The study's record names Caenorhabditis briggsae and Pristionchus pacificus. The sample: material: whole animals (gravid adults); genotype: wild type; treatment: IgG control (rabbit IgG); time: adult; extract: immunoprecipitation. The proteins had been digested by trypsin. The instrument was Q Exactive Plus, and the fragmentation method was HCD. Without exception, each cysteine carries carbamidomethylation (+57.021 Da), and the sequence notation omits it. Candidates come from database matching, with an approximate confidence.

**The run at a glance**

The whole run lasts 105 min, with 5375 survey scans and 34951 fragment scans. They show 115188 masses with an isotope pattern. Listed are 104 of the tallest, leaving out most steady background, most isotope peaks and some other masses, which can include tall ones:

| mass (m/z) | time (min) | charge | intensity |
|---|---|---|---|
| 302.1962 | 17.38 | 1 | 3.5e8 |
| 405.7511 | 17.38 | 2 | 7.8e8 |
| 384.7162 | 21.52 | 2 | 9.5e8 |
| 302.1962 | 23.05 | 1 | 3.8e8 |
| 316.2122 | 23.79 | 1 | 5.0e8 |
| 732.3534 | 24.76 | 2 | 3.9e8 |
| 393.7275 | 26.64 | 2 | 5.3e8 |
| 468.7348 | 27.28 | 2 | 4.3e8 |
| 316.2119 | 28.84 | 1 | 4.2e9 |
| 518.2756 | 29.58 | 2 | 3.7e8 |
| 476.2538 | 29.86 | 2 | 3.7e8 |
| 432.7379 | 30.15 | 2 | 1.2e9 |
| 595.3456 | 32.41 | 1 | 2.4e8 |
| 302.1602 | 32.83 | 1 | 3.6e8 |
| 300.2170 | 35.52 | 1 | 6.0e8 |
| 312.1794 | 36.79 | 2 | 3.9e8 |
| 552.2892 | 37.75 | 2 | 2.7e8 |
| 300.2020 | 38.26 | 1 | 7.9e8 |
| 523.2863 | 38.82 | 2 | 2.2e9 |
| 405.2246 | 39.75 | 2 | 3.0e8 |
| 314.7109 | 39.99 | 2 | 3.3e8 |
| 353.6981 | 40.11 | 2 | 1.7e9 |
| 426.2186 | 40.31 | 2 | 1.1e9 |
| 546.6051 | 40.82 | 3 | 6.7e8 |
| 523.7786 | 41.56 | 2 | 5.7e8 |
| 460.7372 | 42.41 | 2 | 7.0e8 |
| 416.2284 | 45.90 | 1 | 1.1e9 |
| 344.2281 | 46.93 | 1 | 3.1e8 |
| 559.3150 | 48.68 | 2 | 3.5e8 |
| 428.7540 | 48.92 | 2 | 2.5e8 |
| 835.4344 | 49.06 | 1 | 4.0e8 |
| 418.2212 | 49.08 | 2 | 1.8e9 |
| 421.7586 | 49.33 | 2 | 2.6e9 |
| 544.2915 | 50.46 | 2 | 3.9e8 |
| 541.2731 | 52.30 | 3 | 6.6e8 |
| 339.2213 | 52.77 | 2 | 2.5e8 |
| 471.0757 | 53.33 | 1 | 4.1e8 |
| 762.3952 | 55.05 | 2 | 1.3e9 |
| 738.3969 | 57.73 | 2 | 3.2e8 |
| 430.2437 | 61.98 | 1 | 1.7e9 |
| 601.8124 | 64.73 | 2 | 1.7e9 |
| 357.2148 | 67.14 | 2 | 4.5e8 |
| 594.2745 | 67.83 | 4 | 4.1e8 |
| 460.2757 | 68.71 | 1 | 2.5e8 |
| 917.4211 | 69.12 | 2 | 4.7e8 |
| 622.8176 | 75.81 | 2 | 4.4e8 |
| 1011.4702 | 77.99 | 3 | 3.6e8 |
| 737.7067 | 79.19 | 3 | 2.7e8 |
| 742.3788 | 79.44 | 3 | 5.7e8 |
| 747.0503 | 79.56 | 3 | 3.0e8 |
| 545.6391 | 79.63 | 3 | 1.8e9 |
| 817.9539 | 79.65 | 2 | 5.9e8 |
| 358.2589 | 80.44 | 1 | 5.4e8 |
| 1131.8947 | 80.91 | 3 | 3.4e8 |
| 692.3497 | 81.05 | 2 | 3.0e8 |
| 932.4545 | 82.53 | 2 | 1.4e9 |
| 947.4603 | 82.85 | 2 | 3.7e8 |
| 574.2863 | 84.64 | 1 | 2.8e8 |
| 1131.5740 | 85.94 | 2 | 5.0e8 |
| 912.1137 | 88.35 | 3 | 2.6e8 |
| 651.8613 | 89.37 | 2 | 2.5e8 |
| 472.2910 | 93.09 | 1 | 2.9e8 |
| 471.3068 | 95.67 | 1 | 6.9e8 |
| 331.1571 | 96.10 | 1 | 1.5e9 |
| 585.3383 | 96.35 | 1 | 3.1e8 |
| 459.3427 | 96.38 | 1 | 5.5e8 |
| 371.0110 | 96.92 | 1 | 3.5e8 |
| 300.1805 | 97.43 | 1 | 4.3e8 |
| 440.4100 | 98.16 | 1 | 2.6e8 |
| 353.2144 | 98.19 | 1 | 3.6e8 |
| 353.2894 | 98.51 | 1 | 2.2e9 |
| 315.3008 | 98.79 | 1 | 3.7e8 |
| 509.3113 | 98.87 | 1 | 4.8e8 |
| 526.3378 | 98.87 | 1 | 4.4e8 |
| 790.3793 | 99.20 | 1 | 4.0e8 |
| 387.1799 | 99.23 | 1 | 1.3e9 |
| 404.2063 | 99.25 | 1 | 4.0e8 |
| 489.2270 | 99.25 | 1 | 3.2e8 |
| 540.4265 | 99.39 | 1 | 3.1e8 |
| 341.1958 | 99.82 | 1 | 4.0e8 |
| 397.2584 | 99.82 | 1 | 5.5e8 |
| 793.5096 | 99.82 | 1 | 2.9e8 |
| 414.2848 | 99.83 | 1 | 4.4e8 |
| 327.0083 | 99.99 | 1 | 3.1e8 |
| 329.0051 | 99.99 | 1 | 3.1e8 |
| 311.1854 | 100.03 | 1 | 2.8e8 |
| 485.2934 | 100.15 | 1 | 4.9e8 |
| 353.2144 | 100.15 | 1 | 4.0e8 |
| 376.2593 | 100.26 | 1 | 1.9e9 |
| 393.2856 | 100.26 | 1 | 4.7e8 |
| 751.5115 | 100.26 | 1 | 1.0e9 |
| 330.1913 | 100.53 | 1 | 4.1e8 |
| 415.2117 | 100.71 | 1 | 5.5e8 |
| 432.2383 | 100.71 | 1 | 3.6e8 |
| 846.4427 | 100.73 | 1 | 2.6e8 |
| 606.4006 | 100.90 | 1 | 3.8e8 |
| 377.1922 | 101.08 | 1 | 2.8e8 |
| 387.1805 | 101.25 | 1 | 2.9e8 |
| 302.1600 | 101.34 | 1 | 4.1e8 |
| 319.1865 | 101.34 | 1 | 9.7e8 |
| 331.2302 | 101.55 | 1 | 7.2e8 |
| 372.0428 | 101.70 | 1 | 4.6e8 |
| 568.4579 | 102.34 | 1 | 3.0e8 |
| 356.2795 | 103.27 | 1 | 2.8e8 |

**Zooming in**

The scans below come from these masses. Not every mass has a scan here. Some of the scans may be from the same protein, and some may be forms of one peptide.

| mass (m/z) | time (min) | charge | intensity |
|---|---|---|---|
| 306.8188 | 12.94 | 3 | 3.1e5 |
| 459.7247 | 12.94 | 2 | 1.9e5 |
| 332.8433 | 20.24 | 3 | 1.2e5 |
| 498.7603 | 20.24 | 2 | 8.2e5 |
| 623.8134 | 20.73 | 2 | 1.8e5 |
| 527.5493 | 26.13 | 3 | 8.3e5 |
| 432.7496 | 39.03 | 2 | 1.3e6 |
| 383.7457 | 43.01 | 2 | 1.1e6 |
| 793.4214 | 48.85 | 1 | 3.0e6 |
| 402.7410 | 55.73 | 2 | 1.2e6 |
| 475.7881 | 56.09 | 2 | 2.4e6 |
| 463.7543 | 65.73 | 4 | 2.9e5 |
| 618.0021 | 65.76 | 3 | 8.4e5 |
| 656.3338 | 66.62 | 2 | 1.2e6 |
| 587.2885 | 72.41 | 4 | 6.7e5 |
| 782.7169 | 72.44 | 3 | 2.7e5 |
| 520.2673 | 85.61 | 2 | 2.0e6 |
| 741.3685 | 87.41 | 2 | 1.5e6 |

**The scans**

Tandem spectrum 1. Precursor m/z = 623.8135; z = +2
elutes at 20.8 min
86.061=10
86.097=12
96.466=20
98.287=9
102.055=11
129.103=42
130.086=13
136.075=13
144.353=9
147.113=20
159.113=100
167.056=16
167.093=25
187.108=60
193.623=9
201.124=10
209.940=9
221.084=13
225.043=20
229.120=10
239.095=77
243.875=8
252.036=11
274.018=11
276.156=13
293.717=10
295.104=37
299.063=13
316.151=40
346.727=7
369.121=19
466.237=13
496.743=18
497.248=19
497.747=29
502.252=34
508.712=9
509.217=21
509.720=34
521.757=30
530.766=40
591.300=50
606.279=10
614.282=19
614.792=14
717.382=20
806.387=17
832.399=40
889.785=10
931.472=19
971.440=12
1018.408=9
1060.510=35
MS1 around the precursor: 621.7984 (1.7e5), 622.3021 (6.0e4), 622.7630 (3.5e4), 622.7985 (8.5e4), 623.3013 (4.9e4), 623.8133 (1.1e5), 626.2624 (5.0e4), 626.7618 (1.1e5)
Peak assignments:
- immonium E, 102.055
- y(1)-H2O, 129.103
- y(1)-NH3, 130.086
- y(1), 147.113
- a(2), 159.113
- b(2), 187.108
- int(VE-CO), 201.124
- int(VE), 229.120
- y(2), 276.156
- b(3), 316.151
- y(8)++, 466.237
- y(4), 502.252
- y(9)-H2O++, 521.757
- y(9)++, 530.766
- y(6), 717.382
- y(7), 832.399
- y(8), 931.472
- y(9), 1060.510
First choice: SVEVDSKPEEK (99%)
Protein: Strl-1 (WBGene00093127, A0A2A6BTL0, Pristionchus pacificus)

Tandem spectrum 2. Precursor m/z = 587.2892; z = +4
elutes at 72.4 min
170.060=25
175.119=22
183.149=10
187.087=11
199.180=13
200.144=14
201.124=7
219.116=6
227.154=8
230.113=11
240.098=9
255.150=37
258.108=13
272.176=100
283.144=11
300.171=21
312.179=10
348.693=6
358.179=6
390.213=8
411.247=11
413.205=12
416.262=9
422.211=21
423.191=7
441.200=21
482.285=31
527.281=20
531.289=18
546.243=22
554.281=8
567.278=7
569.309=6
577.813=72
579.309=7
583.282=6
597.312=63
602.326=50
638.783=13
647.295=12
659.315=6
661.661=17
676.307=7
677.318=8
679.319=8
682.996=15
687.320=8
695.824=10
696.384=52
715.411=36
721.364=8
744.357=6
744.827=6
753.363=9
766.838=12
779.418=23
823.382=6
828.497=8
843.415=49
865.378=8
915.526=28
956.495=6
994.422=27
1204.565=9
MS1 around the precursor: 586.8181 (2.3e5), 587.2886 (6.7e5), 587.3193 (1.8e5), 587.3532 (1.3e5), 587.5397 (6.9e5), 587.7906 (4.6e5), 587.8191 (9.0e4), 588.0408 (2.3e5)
Peak assignments:
- y(1), 175.119
- a(2), 272.176
- b(2), 300.171
- y(2), 312.179
- y(6)++, 348.693
- int(PIM(ox)), 358.179
- y(7)-CH4SO++, 390.213
- y(3), 411.247
- y(7)-H2O++, 413.205
- y(7)++, 422.211
- y(4), 482.285
- y(9)++, 527.281
- y(10)-NH3++, 583.282
- y(5), 597.312
- b(11)-NH3++, 638.783
- b(11)++, 647.295
- y(17)+++, 659.315
- y(18)+++, 682.996
- b(12)++, 695.824
- y(6), 696.384
- y(13)-CH4SO++, 721.364
- y(13)-H2O++, 744.357
- y(13)++, 753.363
- y(7)-CH4SO, 779.418
- y(7), 843.415
- y(8), 956.495
First choice: WIADQNLHADEPIM(ox)VDAVHR (99%)
Protein: Complex I-B17 (WBGene00114808, A0A2A6CIM1, Pristionchus pacificus)

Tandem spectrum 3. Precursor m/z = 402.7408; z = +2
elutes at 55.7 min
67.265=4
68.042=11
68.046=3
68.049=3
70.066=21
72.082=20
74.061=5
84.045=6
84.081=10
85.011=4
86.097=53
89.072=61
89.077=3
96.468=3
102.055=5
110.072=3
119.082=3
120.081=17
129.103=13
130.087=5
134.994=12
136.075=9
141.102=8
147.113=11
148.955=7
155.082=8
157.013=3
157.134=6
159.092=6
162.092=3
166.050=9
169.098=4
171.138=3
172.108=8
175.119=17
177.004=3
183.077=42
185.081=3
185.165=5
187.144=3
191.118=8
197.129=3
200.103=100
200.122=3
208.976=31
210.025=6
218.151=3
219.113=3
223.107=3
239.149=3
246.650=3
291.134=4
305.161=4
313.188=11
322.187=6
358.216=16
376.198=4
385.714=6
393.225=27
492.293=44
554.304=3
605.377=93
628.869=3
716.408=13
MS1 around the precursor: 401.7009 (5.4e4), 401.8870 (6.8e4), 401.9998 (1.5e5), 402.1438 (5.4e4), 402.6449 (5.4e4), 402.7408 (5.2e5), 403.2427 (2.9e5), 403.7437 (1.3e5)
Peak assignments:
- immonium V, 72.082
- immonium Q-NH3, 84.045
- immonium L/I, 86.097
- immonium F, 120.081
- a(2), 172.108
- y(1), 175.119
- b(2)-NH3, 183.077
- int(AF-CO), 191.118
- b(2), 200.103
- int(AF), 219.113
- y(4)++, 246.650
- y(2)-NH3, 305.161
- b(3), 313.188
- y(2), 322.187
- y(3)-NH3, 376.198
- y(3), 393.225
- y(4), 492.293
- y(5), 605.377
- y(6)-NH3, 716.408
First choice: AQLVAFR (98%)
Protein: Glutathione S-transferase (WBGene00094744, A0A2A6BUC9, Pristionchus pacificus)

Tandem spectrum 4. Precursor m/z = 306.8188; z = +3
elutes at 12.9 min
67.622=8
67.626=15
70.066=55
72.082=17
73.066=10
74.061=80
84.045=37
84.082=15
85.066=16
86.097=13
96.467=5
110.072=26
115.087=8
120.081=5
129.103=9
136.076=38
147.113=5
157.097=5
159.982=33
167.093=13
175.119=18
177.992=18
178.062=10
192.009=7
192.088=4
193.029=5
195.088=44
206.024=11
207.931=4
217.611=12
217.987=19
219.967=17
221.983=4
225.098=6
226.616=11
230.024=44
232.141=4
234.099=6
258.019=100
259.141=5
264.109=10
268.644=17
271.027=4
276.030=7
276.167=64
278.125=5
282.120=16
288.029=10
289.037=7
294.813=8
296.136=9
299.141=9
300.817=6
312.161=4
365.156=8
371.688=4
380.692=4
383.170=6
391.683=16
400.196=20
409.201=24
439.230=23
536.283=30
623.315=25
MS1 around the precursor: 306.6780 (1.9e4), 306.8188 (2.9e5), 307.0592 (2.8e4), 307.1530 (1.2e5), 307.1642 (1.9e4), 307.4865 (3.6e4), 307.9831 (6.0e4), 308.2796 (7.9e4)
Peak assignments:
- immonium P, 70.066
- a(1), 74.061
- immonium H, 110.072
- immonium Y, 136.076
- int(GH-CO), 167.093
- y(1), 175.119
- b(4)++, 192.088
- int(GH), 195.088
- int(HS), 225.098
- y(2)-NH3, 259.141
- int(GHS-H2O), 264.109
- y(4)++, 268.644
- y(2), 276.167
- b(3)-H2O, 278.125
- int(GHS), 282.120
- b(3), 296.136
- prec-H2O+++, 300.817
- y(5)++, 312.161
- b(4)-H2O, 365.156
- y(6)-H2O++, 371.688
- y(6)++, 380.692
- b(4), 383.170
- y(7)-H2O++, 400.196
- y(7)++, 409.201
- y(3), 439.230
- y(4), 536.283
- y(5), 623.315
First choice: TGHSPYTR (99%)
Protein: Complex I-B17 (WBGene00114808, A0A2A6CIM1, Pristionchus pacificus)

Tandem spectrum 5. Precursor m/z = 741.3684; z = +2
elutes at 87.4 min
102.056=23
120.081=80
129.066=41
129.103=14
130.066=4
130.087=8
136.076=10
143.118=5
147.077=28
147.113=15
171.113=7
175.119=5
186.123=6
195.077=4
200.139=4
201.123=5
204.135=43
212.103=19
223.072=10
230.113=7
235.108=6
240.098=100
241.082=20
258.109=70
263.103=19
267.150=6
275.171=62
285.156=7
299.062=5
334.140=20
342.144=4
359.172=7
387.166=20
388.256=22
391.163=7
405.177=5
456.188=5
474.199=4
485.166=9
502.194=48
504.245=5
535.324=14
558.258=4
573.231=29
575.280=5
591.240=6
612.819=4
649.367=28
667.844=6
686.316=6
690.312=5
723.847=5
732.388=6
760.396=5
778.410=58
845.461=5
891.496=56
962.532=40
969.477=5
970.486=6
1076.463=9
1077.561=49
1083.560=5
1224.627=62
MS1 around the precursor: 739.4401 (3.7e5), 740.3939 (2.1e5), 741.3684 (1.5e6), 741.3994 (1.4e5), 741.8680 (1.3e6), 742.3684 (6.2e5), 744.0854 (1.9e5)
Peak assignments:
- a(1), 102.056
- immonium F, 120.081
- int(AG), 129.066
- y(1)-H2O, 129.103
- y(1)-NH3, 130.087
- y(1), 147.113
- y(2)-H2O, 186.123
- y(2), 204.135
- a(2), 230.113
- int(FD-CO), 235.108
- b(2)-H2O, 240.098
- b(2)-NH3, 241.082
- b(2), 258.109
- int(FD), 263.103
- y(3), 275.171
- int(FDA), 334.140
- b(3)-H2O, 387.166
- y(4), 388.256
- int(QFD), 391.163
- b(3), 405.177
- b(4)-H2O, 502.194
- int(LENF), 504.245
- y(5), 535.324
- b(5)-H2O, 573.231
- b(5), 591.240
- y(11)++, 612.819
- y(6), 649.367
- y(12)-H2O++, 667.844
- b(6)-H2O, 686.316
- y(7)-H2O, 760.396
- y(7), 778.410
- y(8), 891.496
- y(9), 962.532
- b(9)-H2O, 1076.463
- y(10), 1077.561
- y(11), 1224.627
First choice: EQFDALENFIAGK (99%)
Protein: Glutathione S-transferase (WBGene00094744, A0A2A6BUC9, Pristionchus pacificus)

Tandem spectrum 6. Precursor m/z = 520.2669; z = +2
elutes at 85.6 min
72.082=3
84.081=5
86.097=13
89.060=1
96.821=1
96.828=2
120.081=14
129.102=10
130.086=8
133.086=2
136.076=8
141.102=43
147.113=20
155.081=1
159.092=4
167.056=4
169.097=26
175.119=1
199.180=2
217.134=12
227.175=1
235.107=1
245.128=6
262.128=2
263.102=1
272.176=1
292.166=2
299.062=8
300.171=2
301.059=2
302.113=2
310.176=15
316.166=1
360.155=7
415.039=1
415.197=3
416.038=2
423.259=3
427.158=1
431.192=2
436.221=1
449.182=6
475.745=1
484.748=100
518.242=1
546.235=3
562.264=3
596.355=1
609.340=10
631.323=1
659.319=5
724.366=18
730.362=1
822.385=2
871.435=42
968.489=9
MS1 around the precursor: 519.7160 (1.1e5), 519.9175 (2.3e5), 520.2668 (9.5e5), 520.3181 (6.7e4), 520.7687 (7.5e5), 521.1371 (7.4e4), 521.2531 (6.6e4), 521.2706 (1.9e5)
Peak assignments:
- immonium K-NH3, 84.081
- immonium L/I, 86.097
- immonium F, 120.081
- y(1)-H2O, 129.102
- y(1)-NH3, 130.086
- immonium Y, 136.076
- a(2), 141.102
- y(1), 147.113
- immonium W, 159.092
- b(2), 169.097
- int(PF-CO), 217.134
- int(FD-CO), 235.107
- int(PF), 245.128
- int(FD), 263.102
- int(WL-CO), 272.176
- y(2)-H2O, 292.166
- int(WL), 300.171
- int(DW), 302.113
- y(2), 310.176
- b(3), 316.166
- int(PFD), 360.155
- int(DWL), 415.197
- y(3), 423.259
- b(4), 431.192
- y(6)++, 436.221
- int(FDW), 449.182
- y(7)-H2O++, 475.745
- y(7)++, 484.748
- int(PFDW), 546.235
- int(FDWL), 562.264
- y(4), 609.340
- int(PFDWL), 659.319
- y(5), 724.366
- b(6), 730.362
- int(PFDWLY), 822.385
- y(6), 871.435
- y(7), 968.489
First choice: APFDWLYK (99%)
Protein: Complex I-B17 (WBGene00114808, A0A2A6CIM1, Pristionchus pacificus)

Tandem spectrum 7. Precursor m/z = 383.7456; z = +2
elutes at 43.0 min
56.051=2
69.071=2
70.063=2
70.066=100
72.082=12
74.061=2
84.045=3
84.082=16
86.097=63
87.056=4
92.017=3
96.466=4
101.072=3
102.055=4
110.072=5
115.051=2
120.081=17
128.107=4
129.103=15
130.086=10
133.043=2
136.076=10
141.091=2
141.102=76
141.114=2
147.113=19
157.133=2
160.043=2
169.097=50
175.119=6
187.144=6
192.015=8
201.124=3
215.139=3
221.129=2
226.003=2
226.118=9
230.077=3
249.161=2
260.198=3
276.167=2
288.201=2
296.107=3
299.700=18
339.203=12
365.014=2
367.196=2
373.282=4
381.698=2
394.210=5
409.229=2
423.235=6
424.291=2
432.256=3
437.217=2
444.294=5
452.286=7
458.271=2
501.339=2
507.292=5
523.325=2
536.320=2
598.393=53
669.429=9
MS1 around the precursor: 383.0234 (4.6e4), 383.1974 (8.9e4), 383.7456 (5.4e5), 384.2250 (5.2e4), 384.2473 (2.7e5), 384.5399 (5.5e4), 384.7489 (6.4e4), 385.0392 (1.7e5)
Peak assignments:
- immonium P, 70.066
- immonium Q-NH3, 84.045
- immonium K-NH3, 84.082
- immonium L/I, 86.097
- immonium Q, 101.072
- y(1)-H2O, 129.103
- y(1)-NH3, 130.086
- a(2), 141.102
- y(1), 147.113
- b(2), 169.097
- int(PQ), 226.118
- y(2), 260.198
- y(5)++, 299.700
- int(PQL), 339.203
- y(3), 373.282
- b(4), 394.210
- int(PQLL), 452.286
- y(4), 501.339
- b(5), 507.292
- y(5), 598.393
- y(6), 669.429
First choice: PAPQLLK (99%)
Protein: Glutathione S-transferase (WBGene00094744, A0A2A6BUC9, Pristionchus pacificus)

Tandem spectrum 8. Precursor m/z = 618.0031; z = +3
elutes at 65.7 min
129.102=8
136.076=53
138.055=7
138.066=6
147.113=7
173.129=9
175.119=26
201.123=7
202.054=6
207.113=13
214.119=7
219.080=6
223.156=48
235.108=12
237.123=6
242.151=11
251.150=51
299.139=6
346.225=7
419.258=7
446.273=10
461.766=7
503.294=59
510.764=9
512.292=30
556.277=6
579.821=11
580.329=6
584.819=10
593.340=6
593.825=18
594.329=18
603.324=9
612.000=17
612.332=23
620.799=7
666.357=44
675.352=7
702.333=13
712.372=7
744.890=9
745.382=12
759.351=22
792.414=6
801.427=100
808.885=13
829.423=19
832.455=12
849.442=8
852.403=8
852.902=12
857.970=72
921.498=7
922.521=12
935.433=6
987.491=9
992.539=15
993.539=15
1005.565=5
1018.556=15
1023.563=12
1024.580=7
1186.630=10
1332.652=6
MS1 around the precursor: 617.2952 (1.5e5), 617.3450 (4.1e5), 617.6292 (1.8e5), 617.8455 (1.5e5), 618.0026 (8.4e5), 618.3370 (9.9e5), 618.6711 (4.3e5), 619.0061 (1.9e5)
Peak assignments:
- immonium Y, 136.076
- y(1), 175.119
- a(2), 223.156
- b(2), 251.150
- b(3)-H2O, 346.225
- y(4), 446.273
- b(8)++, 461.766
- y(5), 503.294
- b(9)++, 512.292
- b(10)-H2O++, 584.819
- b(10)++, 593.825
- b(10)++ 13C, 594.329
- prec-H2O+++, 612.000
- prec-NH3+++, 612.332
- y(6), 666.357
- b(11)++, 675.352
- y(13)++, 744.890
- b(13)-H2O++, 745.382
- y(14)-H2O++, 792.414
- y(14)++, 801.427
- y(7), 829.423
- y(15)-NH3++, 849.442
- y(15)++, 857.970
- b(8), 922.521
- y(9), 987.491
- b(9)-H2O, 1005.565
- b(9), 1023.563
- b(10), 1186.630
- y(12), 1332.652
First choice: HLLRPTFGTYYGTAVR (99%)
Protein: Complex I-B17 (WBGene00114808, A0A2A6CIM1, Pristionchus pacificus)

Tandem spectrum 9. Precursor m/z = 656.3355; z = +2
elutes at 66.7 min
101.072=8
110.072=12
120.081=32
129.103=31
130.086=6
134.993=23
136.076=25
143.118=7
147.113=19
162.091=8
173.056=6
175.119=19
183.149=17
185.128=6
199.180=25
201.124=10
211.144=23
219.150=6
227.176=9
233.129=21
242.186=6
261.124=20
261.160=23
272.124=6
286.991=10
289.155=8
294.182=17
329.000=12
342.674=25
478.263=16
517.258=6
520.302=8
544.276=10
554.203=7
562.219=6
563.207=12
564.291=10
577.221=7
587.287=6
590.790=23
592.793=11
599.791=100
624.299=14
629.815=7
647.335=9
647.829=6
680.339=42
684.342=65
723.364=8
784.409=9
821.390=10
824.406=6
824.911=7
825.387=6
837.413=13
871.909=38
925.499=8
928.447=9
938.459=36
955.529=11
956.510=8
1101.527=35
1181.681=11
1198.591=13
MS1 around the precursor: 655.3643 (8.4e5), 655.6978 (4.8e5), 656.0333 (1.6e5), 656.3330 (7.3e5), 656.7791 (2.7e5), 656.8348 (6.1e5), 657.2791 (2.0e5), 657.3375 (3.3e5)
Peak assignments:
- immonium F, 120.081
- y(1)-H2O, 129.103
- y(1)-NH3, 130.086
- immonium Y, 136.076
- y(1), 147.113
- a(2), 183.149
- b(2), 211.144
- y(2), 294.182
- y(10)-H2O++, 590.790
- y(10)++, 599.791
- y(5), 624.299
- y(6), 723.364
- y(7), 837.413
- y(8), 938.459
- y(9), 1101.527
First choice: IPYTNVSNEFK (99%)
Protein: Glutathione S-transferase (WBGene00094744, A0A2A6BUC9, Pristionchus pacificus)

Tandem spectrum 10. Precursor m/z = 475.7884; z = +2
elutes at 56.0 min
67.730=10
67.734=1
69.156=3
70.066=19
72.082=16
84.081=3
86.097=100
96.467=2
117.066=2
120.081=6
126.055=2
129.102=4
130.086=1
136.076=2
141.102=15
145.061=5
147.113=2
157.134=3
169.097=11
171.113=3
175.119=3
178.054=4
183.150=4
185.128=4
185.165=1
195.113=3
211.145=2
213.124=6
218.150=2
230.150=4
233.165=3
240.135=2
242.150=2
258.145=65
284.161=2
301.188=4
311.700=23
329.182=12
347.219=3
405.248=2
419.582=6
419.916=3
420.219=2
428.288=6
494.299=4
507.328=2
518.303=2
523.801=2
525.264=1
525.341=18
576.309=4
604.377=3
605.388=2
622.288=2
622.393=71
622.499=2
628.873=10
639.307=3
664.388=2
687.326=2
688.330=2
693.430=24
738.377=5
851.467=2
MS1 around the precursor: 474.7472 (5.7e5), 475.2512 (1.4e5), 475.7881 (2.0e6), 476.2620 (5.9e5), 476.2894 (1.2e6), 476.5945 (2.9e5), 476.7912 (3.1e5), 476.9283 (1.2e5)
Peak assignments:
- immonium P, 70.066
- immonium K-NH3, 84.081
- immonium L/I, 86.097
- a(2), 117.066
- y(1)-H2O, 129.102
- y(1)-NH3, 130.086
- int(AP-CO), 141.102
- b(2), 145.061
- y(1), 147.113
- int(LA-CO), 157.134
- int(AP), 169.097
- int(GL), 171.113
- int(PL-CO), 183.150
- int(LA), 185.128
- int(PP), 195.113
- int(PL), 211.145
- y(2), 218.150
- a(3), 230.150
- b(3)-H2O, 240.135
- int(GLA), 242.150
- b(3), 258.145
- a(4), 301.188
- y(6)++, 311.700
- b(4), 329.182
- y(7)++, 347.219
- int(PPPL), 405.248
- y(4), 428.288
- y(5), 525.341
- y(6), 622.393
- y(7), 693.430
First choice: SGLAPPPLAK (99%)
Protein: Complex I-B17 (WBGene00114808, A0A2A6CIM1, Pristionchus pacificus)
Probable second peptide in the scan: SSVHDIVLVGGSTR (3+, m/z 476.26): y(1) 175.119, y(4) 420.219, y(6) 576.309, b(6) 639.307, b(7) 738.377, b(8) 851.467

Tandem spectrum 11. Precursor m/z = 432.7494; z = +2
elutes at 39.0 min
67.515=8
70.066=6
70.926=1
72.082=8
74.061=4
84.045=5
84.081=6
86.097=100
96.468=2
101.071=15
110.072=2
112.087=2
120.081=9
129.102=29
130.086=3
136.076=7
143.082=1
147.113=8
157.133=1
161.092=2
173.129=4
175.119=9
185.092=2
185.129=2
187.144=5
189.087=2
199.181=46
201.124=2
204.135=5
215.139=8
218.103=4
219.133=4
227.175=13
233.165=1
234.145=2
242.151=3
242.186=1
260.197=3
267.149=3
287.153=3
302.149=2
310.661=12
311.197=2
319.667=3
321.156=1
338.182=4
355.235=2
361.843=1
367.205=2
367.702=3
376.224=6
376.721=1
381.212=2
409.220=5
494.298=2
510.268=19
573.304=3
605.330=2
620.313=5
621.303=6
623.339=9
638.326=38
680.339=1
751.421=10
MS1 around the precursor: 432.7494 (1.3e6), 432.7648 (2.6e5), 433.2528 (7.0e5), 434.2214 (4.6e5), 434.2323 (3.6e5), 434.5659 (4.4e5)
Peak assignments:
- immonium T, 74.061
- immonium Q-NH3, 84.045
- immonium L/I, 86.097
- immonium Q, 101.071
- immonium R-NH3, 112.087
- immonium Y, 136.076
- y(1), 175.119
- a(2), 199.181
- b(2), 227.175
- int(LQ), 242.151
- y(5)-H2O++, 310.661
- y(5)++, 319.667
- y(2)-NH3, 321.156
- y(2), 338.182
- b(3), 355.235
- y(6)-H2O++, 367.205
- y(3), 409.220
- y(4), 510.268
- y(5)-H2O, 620.313
- y(5)-NH3, 621.303
- y(5), 638.326
First choice: LLQTAYR (99%)
Protein: Uncharacterized protein (WBGene00304329, A0A8R1V5A6, Pristionchus pacificus)

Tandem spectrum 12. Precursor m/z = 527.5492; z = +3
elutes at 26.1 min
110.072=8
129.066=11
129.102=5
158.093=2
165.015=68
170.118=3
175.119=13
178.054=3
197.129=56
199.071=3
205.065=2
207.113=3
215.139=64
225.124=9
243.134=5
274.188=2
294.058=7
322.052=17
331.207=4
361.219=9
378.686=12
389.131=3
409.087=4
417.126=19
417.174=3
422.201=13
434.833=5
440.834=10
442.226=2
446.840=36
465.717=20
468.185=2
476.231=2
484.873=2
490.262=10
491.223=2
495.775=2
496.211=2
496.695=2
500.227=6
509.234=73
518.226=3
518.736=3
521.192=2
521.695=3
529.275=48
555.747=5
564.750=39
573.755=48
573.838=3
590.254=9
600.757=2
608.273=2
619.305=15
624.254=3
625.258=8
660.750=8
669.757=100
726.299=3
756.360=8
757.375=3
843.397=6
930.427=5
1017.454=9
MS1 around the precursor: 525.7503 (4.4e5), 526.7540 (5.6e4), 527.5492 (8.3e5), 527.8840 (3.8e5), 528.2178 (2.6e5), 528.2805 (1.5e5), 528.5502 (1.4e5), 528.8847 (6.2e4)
Peak assignments: no assignments
First choice: not identified

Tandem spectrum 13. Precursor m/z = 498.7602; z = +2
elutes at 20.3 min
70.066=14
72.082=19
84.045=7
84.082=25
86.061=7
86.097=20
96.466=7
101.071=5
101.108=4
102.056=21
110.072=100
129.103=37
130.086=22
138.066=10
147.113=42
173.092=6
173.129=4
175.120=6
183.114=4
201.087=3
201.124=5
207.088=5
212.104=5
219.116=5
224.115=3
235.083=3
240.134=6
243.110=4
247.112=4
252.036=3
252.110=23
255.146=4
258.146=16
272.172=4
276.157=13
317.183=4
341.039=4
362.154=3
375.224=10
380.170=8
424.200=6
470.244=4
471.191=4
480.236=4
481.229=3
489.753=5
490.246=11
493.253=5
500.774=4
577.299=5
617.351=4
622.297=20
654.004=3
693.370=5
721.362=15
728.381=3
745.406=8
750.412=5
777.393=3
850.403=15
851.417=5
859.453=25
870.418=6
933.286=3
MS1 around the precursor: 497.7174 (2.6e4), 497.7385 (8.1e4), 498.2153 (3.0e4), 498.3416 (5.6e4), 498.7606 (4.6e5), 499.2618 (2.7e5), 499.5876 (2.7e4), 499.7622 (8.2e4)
Peak assignments:
- immonium V, 72.082
- immonium E-H2O, 84.045
- immonium K-NH3, 84.082
- immonium L/I, 86.097
- immonium Q, 101.071
- immonium K, 101.108
- immonium E, 102.056
- immonium H, 110.072
- y(1)-H2O, 129.103
- y(1)-NH3, 130.086
- y(1), 147.113
- a(2), 224.115
- b(2)-NH3, 235.083
- int(NQ), 243.110
- b(2), 252.110
- y(2)-H2O, 258.146
- y(2), 276.157
- b(3)-H2O, 362.154
- y(3), 375.224
- b(3), 380.170
- prec-H2O++, 489.753
- prec-NH3++, 490.246
- b(4), 493.253
- y(5), 617.351
- b(5), 622.297
- a(6), 693.370
- b(6), 721.362
- y(6)-NH3, 728.381
- y(6), 745.406
- b(7), 850.403
- y(7), 859.453
First choice: HNQLEVEK (99%)
Protein: Glutathione S-transferase (WBGene00094744, A0A2A6BUC9, Pristionchus pacificus)

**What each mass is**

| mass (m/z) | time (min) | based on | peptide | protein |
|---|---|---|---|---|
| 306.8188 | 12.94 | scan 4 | TGHSPYTR | Complex I-B17 (A0A2A6CIM1) |
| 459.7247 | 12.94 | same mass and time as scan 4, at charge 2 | TGHSPYTR | Complex I-B17 (A0A2A6CIM1) |
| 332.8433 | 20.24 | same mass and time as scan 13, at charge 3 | HNQLEVEK | Glutathione S-transferase (A0A2A6BUC9) |
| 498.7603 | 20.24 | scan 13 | HNQLEVEK | Glutathione S-transferase (A0A2A6BUC9) |
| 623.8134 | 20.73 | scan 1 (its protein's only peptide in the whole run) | SVEVDSKPEEK | Strl-1 (A0A2A6BTL0) (rests on one peptide) |
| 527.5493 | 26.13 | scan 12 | unknown | - |
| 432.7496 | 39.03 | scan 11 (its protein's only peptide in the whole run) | LLQTAYR | Uncharacterized protein (A0A8R1V5A6) (rests on one peptide) |
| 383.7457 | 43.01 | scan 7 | PAPQLLK | Glutathione S-transferase (A0A2A6BUC9) |
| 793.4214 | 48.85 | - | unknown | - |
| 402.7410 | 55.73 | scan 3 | AQLVAFR | Glutathione S-transferase (A0A2A6BUC9) |
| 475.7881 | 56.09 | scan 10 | SGLAPPPLAK | Complex I-B17 (A0A2A6CIM1) |
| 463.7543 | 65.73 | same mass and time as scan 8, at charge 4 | HLLRPTFGTYYGTAVR | Complex I-B17 (A0A2A6CIM1) |
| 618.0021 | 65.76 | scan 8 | HLLRPTFGTYYGTAVR | Complex I-B17 (A0A2A6CIM1) |
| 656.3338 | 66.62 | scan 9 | IPYTNVSNEFK | Glutathione S-transferase (A0A2A6BUC9) |
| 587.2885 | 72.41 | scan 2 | WIADQNLHADEPIM(ox)VDAVHR | Complex I-B17 (A0A2A6CIM1) |
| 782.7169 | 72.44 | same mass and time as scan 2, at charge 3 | WIADQNLHADEPIM(ox)VDAVHR | Complex I-B17 (A0A2A6CIM1) |
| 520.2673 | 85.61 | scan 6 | APFDWLYK | Complex I-B17 (A0A2A6CIM1) |
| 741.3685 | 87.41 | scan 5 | EQFDALENFIAGK | Glutathione S-transferase (A0A2A6BUC9) |

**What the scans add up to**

- Scans 2, 4, 6, 8 and 10: 5 peptides of Complex I-B17 (WBGene00114808, A0A2A6CIM1, Pristionchus pacificus). These scans cover residues 11-28, 70-89 and 100-123 of its 2220 residues.
- Scans 3, 5, 7, 9 and 13: 5 peptides of Glutathione S-transferase (WBGene00094744, A0A2A6BUC9, Pristionchus pacificus). These scans cover residues 2-8, 46-56, 102-108, 172-179 and 183-195 of its 628 residues.